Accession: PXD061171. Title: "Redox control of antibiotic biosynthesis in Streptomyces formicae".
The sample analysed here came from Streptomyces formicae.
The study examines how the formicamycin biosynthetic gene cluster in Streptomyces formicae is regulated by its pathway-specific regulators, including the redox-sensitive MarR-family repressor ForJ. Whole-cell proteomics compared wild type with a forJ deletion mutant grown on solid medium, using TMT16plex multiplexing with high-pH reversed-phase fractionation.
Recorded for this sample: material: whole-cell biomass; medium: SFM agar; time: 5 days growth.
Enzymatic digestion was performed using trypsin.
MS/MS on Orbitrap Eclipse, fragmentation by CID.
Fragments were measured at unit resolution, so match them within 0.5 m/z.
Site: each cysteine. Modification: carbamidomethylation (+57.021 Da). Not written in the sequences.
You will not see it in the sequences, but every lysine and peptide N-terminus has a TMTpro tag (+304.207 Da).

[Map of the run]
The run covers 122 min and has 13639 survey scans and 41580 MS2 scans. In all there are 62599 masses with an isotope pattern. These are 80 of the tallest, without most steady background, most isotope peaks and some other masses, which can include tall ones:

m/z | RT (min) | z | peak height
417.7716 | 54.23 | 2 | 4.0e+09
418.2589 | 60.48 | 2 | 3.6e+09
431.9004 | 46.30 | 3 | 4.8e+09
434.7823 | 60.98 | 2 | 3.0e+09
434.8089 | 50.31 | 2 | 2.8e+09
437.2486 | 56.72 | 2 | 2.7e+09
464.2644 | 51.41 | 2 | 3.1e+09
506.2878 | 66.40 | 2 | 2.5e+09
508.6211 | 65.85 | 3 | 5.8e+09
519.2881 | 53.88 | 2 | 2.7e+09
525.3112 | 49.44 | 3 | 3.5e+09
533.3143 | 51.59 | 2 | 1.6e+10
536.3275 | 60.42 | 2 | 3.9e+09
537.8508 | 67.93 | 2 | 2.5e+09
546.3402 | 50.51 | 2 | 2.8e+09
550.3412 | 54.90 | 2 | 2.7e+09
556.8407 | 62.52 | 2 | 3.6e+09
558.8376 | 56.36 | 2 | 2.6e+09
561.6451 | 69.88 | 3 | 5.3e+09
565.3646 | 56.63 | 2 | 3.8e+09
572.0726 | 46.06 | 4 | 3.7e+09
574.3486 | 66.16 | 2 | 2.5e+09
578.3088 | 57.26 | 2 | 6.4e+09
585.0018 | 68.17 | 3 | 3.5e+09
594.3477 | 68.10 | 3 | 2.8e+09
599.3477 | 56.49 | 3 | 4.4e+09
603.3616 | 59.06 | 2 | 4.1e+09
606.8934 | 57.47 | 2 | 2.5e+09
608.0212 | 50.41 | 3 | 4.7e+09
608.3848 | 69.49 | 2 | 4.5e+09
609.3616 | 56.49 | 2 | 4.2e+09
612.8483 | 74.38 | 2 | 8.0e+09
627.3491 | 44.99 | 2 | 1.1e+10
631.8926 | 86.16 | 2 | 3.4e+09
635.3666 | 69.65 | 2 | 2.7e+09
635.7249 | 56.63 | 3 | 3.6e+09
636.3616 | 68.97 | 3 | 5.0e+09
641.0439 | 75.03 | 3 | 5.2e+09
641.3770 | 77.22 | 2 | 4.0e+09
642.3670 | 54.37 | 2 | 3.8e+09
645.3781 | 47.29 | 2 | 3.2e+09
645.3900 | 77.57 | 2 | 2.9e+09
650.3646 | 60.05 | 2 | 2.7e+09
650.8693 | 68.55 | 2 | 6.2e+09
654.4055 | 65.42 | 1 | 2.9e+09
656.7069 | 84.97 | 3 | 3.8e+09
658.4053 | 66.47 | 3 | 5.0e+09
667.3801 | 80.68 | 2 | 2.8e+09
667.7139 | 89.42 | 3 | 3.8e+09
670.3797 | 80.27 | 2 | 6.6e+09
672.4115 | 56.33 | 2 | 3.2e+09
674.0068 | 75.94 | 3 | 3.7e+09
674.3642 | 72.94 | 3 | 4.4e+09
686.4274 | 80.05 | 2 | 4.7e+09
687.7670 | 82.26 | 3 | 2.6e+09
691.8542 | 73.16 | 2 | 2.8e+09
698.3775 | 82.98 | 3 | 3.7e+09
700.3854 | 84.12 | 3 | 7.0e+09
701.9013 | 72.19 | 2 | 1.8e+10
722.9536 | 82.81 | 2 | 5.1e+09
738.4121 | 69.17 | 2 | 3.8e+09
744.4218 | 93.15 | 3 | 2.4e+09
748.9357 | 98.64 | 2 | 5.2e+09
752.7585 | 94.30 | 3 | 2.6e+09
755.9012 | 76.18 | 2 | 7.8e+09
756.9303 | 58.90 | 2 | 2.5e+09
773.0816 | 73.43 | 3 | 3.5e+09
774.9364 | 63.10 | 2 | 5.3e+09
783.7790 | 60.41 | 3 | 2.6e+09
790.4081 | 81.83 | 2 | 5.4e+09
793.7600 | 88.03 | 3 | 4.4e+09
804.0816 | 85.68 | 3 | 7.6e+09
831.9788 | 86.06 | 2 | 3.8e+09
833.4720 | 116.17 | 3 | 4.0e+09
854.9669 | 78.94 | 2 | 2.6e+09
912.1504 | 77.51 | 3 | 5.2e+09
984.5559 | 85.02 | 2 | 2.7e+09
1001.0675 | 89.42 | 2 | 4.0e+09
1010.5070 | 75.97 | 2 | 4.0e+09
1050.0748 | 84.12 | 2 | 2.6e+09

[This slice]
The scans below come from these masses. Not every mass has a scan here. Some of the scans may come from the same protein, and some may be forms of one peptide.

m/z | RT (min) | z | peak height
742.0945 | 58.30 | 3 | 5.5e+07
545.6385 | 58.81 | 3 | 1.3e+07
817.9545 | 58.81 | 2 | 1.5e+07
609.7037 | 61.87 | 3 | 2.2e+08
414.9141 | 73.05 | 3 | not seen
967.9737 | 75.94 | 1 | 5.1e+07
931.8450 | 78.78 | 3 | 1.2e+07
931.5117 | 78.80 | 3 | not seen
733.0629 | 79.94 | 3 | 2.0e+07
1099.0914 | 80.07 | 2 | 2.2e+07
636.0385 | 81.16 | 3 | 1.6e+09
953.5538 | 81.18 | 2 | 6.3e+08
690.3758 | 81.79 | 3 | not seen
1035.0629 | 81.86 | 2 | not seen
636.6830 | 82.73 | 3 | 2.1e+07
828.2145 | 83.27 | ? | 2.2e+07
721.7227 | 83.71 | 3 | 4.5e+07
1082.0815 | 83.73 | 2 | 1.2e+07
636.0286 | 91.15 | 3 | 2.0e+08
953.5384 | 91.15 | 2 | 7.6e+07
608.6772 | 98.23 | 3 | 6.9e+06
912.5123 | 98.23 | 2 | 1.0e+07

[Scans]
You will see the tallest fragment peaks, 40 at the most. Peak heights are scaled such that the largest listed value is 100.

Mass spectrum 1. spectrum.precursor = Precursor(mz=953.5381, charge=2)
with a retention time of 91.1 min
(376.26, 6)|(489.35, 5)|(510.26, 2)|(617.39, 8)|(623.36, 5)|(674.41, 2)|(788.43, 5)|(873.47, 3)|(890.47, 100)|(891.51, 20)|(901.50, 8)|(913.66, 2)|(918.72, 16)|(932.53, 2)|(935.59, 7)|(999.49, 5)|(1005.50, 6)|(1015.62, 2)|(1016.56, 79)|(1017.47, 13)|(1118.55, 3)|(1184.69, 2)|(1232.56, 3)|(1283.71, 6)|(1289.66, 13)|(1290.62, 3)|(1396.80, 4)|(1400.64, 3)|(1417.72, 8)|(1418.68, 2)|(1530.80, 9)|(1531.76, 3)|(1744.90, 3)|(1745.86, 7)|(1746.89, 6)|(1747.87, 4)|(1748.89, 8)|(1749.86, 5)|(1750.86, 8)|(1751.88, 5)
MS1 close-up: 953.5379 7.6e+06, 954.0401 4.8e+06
Sequence: ALQGNLDPAVLFSTR, almost certain
Peaks accounted for: 510.26 = y4, 623.36 = y5, 890.47 = y8, 1005.50 = y9, 1118.55 = y10, 1232.56 = y11, 1289.66 = y12, 1417.72 = y13, 1530.80 = y14, 376.26 = b1, 489.35 = b2, 617.39 = b3, 674.41 = b4, 788.43 = b5, 901.50 = b6, 1016.56 = b7, 1184.69 = b9, 1283.71 = b10, 1396.80 = b11, 1400.64 = y13-NH3, 999.49 = b7-NH3, 891.51 = y8 M+1, 1017.47 = b7 M+1, 1290.62 = y12 M+1, 1418.68 = y13 M+1, 1531.76 = y14 M+1

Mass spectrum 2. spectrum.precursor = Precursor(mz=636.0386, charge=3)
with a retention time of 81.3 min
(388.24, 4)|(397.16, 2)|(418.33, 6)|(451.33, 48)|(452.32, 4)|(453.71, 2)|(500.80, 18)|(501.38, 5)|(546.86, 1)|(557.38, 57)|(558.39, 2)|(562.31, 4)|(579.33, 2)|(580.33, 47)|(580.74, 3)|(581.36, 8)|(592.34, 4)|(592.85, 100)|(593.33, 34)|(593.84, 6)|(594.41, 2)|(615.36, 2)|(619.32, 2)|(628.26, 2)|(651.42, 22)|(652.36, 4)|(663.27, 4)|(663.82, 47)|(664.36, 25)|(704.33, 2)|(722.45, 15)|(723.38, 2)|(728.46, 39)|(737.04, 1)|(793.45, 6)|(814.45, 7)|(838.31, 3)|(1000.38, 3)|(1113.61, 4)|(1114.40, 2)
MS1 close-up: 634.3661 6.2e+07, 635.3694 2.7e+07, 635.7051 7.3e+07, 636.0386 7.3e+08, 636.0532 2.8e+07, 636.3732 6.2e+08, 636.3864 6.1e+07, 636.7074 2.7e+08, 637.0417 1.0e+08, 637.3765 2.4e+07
Sequence: LPNGQWLAAAEK, almost certain
Peaks accounted for: 451.33 = y1, 580.33 = y2, 651.42 = y3, 722.45 = y4, 793.45 = y5, 418.33 = b1, 814.45 = b5, 500.80 = b6++, 1113.61 = b7, 557.38 = b7++, 592.85 = b8++, 663.82 = b10++, 728.46 = b11++, 562.31 = y2-H2O, 452.32 = y1 M+1, 652.36 = y3 M+1, 723.38 = y4 M+1

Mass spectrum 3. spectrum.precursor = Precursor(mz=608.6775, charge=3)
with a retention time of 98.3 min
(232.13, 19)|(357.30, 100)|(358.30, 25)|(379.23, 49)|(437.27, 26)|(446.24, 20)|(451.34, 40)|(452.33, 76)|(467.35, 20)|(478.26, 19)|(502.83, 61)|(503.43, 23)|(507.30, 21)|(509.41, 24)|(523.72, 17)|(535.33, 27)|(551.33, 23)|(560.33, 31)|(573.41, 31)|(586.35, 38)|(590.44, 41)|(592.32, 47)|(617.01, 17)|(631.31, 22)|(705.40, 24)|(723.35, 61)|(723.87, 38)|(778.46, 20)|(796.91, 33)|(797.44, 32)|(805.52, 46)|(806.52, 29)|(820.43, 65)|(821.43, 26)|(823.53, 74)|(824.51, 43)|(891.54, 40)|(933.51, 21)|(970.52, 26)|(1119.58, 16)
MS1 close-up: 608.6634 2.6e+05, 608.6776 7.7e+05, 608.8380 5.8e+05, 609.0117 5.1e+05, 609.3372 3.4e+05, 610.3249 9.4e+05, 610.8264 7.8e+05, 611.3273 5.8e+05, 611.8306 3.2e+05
Sequence: LGTN(deam)SLLDINVFGR, highly likely
Peaks accounted for: 232.13 = y2, 379.23 = y3, 478.26 = y4, 592.32 = y5, 705.40 = y6, 820.43 = y7, 933.51 = y8, 467.35 = y8++, 523.72 = y9++, 778.46 = b5, 891.54 = b6, 446.24 = b6++, 502.83 = b7++, 1119.58 = b8, 560.33 = b8++, 617.01 = b9++, 723.35 = b11++, 796.91 = b12++, 551.33 = b8-H2O++, 821.43 = y7 M+1

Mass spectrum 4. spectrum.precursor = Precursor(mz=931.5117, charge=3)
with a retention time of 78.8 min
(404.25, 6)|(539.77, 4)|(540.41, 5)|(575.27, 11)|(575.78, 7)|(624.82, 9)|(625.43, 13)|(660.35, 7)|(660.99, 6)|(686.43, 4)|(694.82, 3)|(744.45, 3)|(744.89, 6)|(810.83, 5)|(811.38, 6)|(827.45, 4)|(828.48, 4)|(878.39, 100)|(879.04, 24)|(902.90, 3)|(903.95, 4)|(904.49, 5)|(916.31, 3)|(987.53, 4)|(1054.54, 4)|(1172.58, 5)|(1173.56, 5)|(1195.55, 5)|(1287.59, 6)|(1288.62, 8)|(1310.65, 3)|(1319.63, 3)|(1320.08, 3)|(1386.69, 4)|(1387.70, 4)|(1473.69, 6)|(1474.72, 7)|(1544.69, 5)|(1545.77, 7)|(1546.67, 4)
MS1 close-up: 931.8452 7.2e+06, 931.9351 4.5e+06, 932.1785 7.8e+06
Sequence: VPVAVGHGGAVASVDADASAAGIEVLR, highly likely
Peaks accounted for: 686.43 = y6, 828.48 = y8, 1172.58 = y12, 1287.59 = y13, 1386.69 = y14, 1473.69 = y15, 1544.69 = y16, 404.25 = b1, 827.45 = b6, 539.77 = b9++, 575.27 = b10++, 624.82 = b11++, 1319.63 = b12, 660.35 = b12++, 810.83 = b15++, 903.95 = b17++, 1054.54 = b21++, 878.39 = y19-NH3++, 694.82 = b13-H2O++, 744.45 = b14-H2O++, 1387.70 = y14 M+1

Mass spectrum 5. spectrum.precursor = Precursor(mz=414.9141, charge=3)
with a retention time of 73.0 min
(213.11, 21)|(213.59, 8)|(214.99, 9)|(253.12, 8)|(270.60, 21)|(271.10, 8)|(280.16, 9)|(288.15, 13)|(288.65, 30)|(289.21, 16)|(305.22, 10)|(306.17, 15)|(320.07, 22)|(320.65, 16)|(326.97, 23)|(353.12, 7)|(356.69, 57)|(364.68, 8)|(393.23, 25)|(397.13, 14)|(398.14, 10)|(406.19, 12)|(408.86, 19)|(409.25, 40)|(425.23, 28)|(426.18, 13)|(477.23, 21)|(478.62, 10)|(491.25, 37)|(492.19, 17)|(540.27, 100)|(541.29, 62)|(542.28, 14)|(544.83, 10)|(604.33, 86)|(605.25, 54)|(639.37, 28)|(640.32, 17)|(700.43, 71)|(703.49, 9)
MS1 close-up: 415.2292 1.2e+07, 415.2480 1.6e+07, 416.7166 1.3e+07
Sequence: WLVDHLR, almost certain
Peaks accounted for: 288.15 = y2, 425.23 = y3, 540.27 = y4, 270.60 = y4++, 639.37 = y5, 320.07 = y5++, 491.25 = b1, 604.33 = b2, 703.49 = b3, 492.19 = b1 M+1

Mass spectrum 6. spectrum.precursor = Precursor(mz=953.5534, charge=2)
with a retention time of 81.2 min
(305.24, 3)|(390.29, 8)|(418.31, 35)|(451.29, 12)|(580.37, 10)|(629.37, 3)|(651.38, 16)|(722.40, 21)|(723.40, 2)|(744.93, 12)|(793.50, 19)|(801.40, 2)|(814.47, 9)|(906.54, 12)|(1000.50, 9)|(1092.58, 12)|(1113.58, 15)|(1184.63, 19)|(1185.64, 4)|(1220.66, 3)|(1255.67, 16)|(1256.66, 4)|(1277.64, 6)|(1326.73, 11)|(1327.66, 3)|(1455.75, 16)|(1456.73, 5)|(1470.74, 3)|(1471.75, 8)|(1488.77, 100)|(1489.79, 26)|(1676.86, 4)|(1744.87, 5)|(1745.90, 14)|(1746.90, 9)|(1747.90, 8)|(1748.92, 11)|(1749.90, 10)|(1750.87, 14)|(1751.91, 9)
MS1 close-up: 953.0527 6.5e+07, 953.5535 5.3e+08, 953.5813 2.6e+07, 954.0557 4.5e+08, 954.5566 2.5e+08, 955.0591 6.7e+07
Same neutral mass as scan 2, in a different charge state and at about the same time. The peaks in common include scan 2's b1, b5, b7, y1, y2, y3, y4 and y5.
Sequence: LPNGQWLAAAEK, almost certain
Peaks accounted for: 451.29 = y1, 580.37 = y2, 651.38 = y3, 722.40 = y4, 793.50 = y5, 906.54 = y6, 1092.58 = y7, 1220.66 = y8, 1277.64 = y9, 1488.77 = y11, 744.93 = y11++, 418.31 = b1, 629.37 = b3, 814.47 = b5, 1000.50 = b6, 1113.58 = b7, 1184.63 = b8, 1255.67 = b9, 1326.73 = b10, 1455.75 = b11, 1470.74 = y11-H2O, 1471.75 = y11-NH3, 390.29 = a1, 723.40 = y4 M+1, 1185.64 = b8 M+1, 1256.66 = b9 M+1, 1327.66 = b10 M+1, 1456.73 = b11 M+1, 1489.79 = y11 M+1

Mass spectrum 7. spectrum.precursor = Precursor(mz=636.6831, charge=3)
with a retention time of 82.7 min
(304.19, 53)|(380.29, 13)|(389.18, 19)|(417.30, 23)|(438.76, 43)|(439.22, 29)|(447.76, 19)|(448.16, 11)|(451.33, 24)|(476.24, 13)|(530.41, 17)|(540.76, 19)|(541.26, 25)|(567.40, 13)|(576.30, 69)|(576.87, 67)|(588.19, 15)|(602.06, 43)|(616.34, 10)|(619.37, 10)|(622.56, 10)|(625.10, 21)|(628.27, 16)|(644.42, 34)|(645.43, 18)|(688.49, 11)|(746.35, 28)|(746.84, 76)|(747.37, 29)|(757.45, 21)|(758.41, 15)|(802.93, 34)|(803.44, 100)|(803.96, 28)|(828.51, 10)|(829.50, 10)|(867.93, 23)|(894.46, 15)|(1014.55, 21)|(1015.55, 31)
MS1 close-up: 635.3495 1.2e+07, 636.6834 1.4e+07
Sequence: SSGGTTVGEALNILER, almost certain
Peaks accounted for: 304.19 = y2, 417.30 = y3, 530.41 = y4, 644.42 = y5, 757.45 = y6, 828.51 = y7, 1014.55 = y9, 894.46 = b7, 476.24 = b8++, 540.76 = b9++, 576.30 = b10++, 746.84 = b13++, 803.44 = b14++, 567.40 = b10-H2O++, 451.33 = a2, 645.43 = y5 M+1

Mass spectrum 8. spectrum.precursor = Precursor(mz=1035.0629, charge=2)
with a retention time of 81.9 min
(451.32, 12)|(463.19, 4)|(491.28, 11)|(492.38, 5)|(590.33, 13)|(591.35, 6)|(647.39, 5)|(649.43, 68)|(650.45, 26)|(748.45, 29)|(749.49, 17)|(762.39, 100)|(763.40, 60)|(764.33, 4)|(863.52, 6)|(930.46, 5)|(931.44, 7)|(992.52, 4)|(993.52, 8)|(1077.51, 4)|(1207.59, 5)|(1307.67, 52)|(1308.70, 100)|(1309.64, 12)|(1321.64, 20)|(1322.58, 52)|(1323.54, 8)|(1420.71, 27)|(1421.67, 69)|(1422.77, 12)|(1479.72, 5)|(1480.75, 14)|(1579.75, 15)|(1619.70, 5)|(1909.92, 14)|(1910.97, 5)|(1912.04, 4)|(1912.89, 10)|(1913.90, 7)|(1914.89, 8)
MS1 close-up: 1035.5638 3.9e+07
Sequence: WVGDPAFEDVPTK, almost certain
Peaks accounted for: 451.32 = y1, 649.43 = y3, 748.45 = y4, 863.52 = y5, 992.52 = y6, 1307.67 = y9, 1422.77 = y10, 1479.72 = y11, 491.28 = b1, 590.33 = b2, 647.39 = b3, 762.39 = b4, 930.46 = b6, 1077.51 = b7, 1321.64 = b9, 1420.71 = b10, 463.19 = a1, 591.35 = b2 M+1, 650.45 = y3 M+1, 749.49 = y4 M+1, 763.40 = b4 M+1

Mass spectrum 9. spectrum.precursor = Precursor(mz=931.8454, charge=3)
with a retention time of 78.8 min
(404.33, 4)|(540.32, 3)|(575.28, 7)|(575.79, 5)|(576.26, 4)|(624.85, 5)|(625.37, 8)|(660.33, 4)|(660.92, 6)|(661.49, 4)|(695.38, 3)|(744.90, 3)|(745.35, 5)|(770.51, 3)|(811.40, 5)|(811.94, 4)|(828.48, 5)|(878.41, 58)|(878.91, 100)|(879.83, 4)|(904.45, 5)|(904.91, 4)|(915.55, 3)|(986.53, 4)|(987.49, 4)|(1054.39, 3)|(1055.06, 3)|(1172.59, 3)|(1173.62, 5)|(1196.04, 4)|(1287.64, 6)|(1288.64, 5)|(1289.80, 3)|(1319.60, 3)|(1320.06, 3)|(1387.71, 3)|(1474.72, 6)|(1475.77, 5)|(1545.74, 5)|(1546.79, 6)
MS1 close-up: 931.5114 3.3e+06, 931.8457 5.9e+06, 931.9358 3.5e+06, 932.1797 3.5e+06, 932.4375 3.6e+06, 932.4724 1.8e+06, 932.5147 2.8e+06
Sequence: VPVAVGHGGAVASVDADASAAGIEVLR at M+1, highly likely
Peaks accounted for: 828.48 = y8, 915.55 = y9, 986.53 = y10, 1172.59 = y12, 1287.64 = y13, 404.33 = b1, 770.51 = b5, 575.28 = b10++, 624.85 = b11++, 1319.60 = b12, 660.33 = b12++, 1054.39 = b21++, 878.41 = y19-NH3++, 1288.64 = y13 M+1

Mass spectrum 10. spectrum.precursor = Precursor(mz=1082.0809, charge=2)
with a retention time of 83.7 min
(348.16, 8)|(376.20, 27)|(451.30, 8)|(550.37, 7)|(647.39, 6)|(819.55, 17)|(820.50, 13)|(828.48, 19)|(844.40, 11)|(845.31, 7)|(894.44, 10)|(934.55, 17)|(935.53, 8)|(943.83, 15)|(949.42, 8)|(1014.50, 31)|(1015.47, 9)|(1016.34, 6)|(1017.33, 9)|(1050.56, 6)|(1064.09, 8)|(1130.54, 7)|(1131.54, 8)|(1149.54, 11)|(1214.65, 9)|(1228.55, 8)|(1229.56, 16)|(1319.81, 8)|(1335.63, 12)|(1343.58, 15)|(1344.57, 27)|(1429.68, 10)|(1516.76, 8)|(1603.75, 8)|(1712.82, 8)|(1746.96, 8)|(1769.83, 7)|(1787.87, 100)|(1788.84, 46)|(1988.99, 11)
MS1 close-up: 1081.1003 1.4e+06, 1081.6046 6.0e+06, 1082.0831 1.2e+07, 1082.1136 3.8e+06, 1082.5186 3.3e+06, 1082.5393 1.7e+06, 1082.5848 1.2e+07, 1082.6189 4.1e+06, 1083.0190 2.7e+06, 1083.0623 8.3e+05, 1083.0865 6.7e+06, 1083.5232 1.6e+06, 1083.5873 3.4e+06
Against scan 7, the neutral mass is about 255.12 Da heavier. Shared peaks include scan 7's y7 and y9. Shifted by that mass: scan 7's b7 to 1149.54 (b10 here).
Sequence: APSSSGGTTVGEALNILER, almost certain
Peaks accounted for: 828.48 = y7, 1014.50 = y9, 1214.65 = y11, 1429.68 = y14, 1516.76 = y15, 1603.75 = y16, 1787.87 = y18, 894.44 = y18++, 376.20 = b1, 647.39 = b4, 949.42 = b8, 1050.56 = b9, 1149.54 = b10, 1335.63 = b12, 1746.96 = b16, 1988.99 = b18, 1769.83 = y18-H2O, 1131.54 = b10-H2O, 348.16 = a1, 1015.47 = y9 M+1, 1788.84 = y18 M+1

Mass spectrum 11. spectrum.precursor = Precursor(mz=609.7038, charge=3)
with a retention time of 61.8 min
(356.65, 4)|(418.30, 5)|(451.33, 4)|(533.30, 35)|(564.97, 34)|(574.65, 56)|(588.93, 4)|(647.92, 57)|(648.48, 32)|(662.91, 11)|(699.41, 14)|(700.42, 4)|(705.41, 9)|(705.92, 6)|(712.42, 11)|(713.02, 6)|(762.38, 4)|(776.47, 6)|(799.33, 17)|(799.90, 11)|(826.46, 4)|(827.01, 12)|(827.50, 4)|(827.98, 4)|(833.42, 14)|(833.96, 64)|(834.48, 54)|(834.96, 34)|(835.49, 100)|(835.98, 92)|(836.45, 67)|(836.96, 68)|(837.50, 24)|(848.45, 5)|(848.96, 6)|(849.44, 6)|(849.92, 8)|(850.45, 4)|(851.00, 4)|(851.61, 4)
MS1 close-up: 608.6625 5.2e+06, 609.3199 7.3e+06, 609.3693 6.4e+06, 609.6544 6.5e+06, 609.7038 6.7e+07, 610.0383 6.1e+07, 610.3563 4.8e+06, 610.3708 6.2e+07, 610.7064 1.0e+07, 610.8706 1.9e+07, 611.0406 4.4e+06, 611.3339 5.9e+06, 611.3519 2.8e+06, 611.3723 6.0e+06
Sequence: LDYKPVVQTR, almost certain
Peaks accounted for: 699.41 = y6, 647.92 = y8++, 705.41 = y9++, 418.30 = b1, 533.30 = b2, 564.97 = b4++, 662.91 = b6++, 712.42 = b7++, 776.47 = b8++, 827.01 = b9++, 700.42 = y6 M+1

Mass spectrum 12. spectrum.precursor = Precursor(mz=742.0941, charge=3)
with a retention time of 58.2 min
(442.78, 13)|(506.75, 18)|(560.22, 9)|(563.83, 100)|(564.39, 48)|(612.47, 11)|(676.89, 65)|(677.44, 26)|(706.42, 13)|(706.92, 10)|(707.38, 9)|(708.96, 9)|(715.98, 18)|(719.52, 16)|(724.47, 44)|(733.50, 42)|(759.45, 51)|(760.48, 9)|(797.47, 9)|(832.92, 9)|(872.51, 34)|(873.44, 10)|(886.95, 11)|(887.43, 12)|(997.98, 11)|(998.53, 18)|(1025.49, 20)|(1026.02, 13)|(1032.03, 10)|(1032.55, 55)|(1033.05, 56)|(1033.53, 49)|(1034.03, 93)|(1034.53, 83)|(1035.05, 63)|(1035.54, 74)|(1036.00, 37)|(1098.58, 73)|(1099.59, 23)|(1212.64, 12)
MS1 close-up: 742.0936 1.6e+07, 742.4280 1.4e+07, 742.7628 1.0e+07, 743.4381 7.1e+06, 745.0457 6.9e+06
Sequence: FKQNPEIGAATGVQR, almost certain
Peaks accounted for: 560.22 = y5, 759.45 = y8, 872.51 = y9, 1098.58 = y11, 1212.64 = y12, 887.43 = y14++, 442.78 = b2++, 506.75 = b3++, 563.83 = b4++, 612.47 = b5++, 676.89 = b6++, 733.50 = b7++, 797.47 = b9++, 832.92 = b10++, 1025.49 = b14++, 724.47 = b7-H2O++, 760.48 = y8 M+1, 873.44 = y9 M+1, 1099.59 = y11 M+1

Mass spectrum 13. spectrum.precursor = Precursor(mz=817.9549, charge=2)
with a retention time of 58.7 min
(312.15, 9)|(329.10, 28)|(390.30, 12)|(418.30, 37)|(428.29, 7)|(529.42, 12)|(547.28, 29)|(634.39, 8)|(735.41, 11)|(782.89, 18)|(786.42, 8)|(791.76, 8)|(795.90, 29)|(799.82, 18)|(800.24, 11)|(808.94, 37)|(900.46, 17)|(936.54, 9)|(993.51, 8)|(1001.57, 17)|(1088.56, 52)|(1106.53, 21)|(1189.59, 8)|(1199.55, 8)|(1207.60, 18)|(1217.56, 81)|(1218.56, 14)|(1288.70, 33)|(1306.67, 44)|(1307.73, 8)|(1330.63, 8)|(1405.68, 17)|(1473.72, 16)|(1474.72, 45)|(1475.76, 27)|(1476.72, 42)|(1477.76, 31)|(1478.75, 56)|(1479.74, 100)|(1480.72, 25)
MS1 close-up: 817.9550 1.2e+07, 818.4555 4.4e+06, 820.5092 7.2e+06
Sequence: IESTGGSGITVPGR, almost certain
Peaks accounted for: 329.10 = y3, 428.29 = y4, 786.42 = y8, 900.46 = y10, 1001.57 = y11, 1088.56 = y12, 1217.56 = y13, 418.30 = b1, 547.28 = b2, 634.39 = b3, 735.41 = b4, 936.54 = b7, 993.51 = b8, 1106.53 = b9, 1207.60 = b10, 1306.67 = b11, 312.15 = y3-NH3, 1199.55 = y13-H2O, 1189.59 = b10-H2O, 1288.70 = b11-H2O, 390.30 = a1, 529.42 = b2-H2O or y5, 808.94 = precursor-H2O++, 1218.56 = y13 M+1, 1307.73 = b11 M+1

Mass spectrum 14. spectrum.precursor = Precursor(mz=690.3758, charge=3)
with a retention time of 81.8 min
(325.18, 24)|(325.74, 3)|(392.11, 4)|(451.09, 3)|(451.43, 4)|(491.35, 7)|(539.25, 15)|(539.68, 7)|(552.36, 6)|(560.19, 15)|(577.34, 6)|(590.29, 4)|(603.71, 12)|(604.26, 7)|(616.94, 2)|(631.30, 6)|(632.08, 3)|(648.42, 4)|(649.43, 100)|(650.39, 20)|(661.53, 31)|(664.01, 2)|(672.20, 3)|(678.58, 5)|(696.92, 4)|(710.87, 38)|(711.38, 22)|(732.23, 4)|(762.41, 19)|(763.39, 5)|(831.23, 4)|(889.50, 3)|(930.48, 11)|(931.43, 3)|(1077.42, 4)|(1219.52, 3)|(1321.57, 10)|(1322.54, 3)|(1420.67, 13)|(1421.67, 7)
The same neutral mass as scan 8, in a different charge state and at about the same time. Recurring here: scan 8's b2, b4, b6, b7, b9, b10, y1 and y3.
Sequence: WVGDPAFEDVPTK, almost certain
Peaks accounted for: 451.43 = y1, 552.36 = y2, 649.43 = y3, 325.18 = y3++, 491.35 = b1, 590.29 = b2, 762.41 = b4, 930.48 = b6, 1077.42 = b7, 539.25 = b7++, 603.71 = b8++, 1321.57 = b9, 661.53 = b9++, 1420.67 = b10, 710.87 = b10++, 631.30 = y3-H2O, 650.39 = y3 M+1, 763.39 = b4 M+1, 931.43 = b6 M+1, 1322.54 = b9 M+1, 1421.67 = b10 M+1

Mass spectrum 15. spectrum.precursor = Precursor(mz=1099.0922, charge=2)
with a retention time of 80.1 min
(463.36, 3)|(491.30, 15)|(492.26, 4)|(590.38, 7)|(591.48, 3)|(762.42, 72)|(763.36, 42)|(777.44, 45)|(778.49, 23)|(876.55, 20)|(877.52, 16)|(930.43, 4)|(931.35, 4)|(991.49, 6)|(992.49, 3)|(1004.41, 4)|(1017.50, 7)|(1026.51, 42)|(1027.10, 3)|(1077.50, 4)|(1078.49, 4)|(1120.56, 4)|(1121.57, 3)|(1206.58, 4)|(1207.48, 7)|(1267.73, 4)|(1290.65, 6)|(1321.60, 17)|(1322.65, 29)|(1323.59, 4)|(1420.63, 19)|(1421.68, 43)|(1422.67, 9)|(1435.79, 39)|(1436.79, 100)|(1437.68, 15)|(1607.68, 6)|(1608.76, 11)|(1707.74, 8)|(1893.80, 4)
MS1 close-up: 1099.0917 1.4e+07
Relative to scan 8, the neutral mass is about 128.06 Da heavier. The peaks in common include that scan's b1, b2, b4, b6, b7, b9 and b10. Moved by the same mass: scan 8's y3 to 777.44 (y4 here), y4 to 876.55 (y5 here), y5 to 991.49 (y6 here), y6 to 1120.56 (y7 here), y9 to 1435.79 (y10 here).
Sequence: WVGDPAFEDVPTKQ, almost certain
Peaks accounted for: 777.44 = y4, 876.55 = y5, 991.49 = y6, 1120.56 = y7, 1267.73 = y8, 1435.79 = y10, 1607.68 = y12, 491.30 = b1, 590.38 = b2, 762.42 = b4, 930.43 = b6, 1077.50 = b7, 1206.58 = b8, 1321.60 = b9, 1420.63 = b10, 1026.51 = b13++, 463.36 = a1, 492.26 = b1 M+1, 591.48 = b2 M+1, 763.36 = b4 M+1, 778.49 = y4 M+1, 992.49 = y6 M+1

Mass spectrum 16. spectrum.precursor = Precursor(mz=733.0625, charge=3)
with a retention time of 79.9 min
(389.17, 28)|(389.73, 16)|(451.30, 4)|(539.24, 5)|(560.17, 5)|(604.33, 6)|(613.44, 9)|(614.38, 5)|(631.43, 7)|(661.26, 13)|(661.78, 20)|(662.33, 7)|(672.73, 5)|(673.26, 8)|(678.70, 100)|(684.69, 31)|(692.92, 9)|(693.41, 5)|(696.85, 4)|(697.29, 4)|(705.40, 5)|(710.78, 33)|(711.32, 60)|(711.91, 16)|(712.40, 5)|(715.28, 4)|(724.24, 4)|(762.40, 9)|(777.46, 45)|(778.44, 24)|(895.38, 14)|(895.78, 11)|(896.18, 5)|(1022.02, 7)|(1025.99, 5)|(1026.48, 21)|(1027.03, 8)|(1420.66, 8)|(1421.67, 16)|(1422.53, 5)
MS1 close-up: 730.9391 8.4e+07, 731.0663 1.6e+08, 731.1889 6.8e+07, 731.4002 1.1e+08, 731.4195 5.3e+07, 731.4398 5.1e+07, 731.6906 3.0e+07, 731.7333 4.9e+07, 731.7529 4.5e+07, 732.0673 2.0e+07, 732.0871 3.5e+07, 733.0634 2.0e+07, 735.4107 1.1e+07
The same neutral mass as scan 15, in a different charge state and at about the same time. Recurring here: that scan's b4, b10, b13++ and y4.
Sequence: WVGDPAFEDVPTKQ, about even
Peaks accounted for: 777.46 = y4, 389.17 = y4++, 762.40 = b4, 539.24 = b7++, 661.78 = b9++, 1420.66 = b10, 711.32 = b10++, 1026.48 = b13++, 778.44 = y4 M+1

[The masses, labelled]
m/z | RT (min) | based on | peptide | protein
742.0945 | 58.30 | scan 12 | FKQNPEIGAATGVQR | Glutathione hydrolase proenzyme (A0A291QJS0)
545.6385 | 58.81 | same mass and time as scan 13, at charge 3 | IESTGGSGITVPGR | Glutathione hydrolase proenzyme (A0A291QJS0)
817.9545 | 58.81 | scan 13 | IESTGGSGITVPGR | Glutathione hydrolase proenzyme (A0A291QJS0)
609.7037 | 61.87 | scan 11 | LDYKPVVQTR | Succinate dehydrogenase flavoprotein subunit (A0ABY3WM14)
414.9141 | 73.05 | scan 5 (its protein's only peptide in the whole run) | WLVDHLR | FAD/NAD(P)-binding protein (A0ABY3WRZ4) (rests on one peptide)
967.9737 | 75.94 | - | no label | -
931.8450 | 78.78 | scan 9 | VPVAVGHGGAVASVDADASAAGIEVLR at M+1 | Glutathione hydrolase proenzyme (A0A291QJS0)
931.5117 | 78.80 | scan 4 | VPVAVGHGGAVASVDADASAAGIEVLR | Glutathione hydrolase proenzyme (A0A291QJS0)
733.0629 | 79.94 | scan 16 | WVGDPAFEDVPTKQ (uncertain) | Glutathione hydrolase proenzyme (A0A291QJS0), if the peptide is right
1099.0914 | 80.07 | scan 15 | WVGDPAFEDVPTKQ | Glutathione hydrolase proenzyme (A0A291QJS0)
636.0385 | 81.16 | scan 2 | LPNGQWLAAAEK | Glutathione hydrolase proenzyme (A0A291QJS0)
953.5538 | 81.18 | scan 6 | LPNGQWLAAAEK | Glutathione hydrolase proenzyme (A0A291QJS0)
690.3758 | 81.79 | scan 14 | WVGDPAFEDVPTK | Glutathione hydrolase proenzyme (A0A291QJS0)
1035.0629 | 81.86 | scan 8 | WVGDPAFEDVPTK | Glutathione hydrolase proenzyme (A0A291QJS0)
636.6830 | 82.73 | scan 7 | SSGGTTVGEALNILER | Glutathione hydrolase proenzyme (A0A291QJS0)
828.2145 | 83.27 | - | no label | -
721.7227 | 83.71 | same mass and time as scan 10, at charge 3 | APSSSGGTTVGEALNILER | Glutathione hydrolase proenzyme (A0A291QJS0)
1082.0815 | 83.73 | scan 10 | APSSSGGTTVGEALNILER | Glutathione hydrolase proenzyme (A0A291QJS0)
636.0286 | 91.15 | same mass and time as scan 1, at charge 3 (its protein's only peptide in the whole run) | ALQGNLDPAVLFSTR | hemE (rests on one peptide)
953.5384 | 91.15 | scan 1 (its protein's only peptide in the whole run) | ALQGNLDPAVLFSTR | hemE (rests on one peptide)
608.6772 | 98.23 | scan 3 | LGTN(deam)SLLDINVFGR | Succinate dehydrogenase flavoprotein subunit (A0ABY3WM14)
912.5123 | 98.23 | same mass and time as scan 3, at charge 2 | LGTN(deam)SLLDINVFGR | Succinate dehydrogenase flavoprotein subunit (A0ABY3WM14)

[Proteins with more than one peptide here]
- Scans 2, 4, 6, 7, 8, 9, 10, 12, 13, 14 and 15: 8 peptides of Glutathione hydrolase proenzyme (KY5_6696, A0A291QJS0). These scans cover residues 23-49, 284-302, 331-344, 414-427 and 543-569 of its 584 residues. Scan 16 may belong here too.
- Scans 3 and 11: 2 peptides of Succinate dehydrogenase flavoprotein subunit (J4032_04535, A0ABY3WM14). These scans cover residues 395-408 and 567-576 of its 584 residues.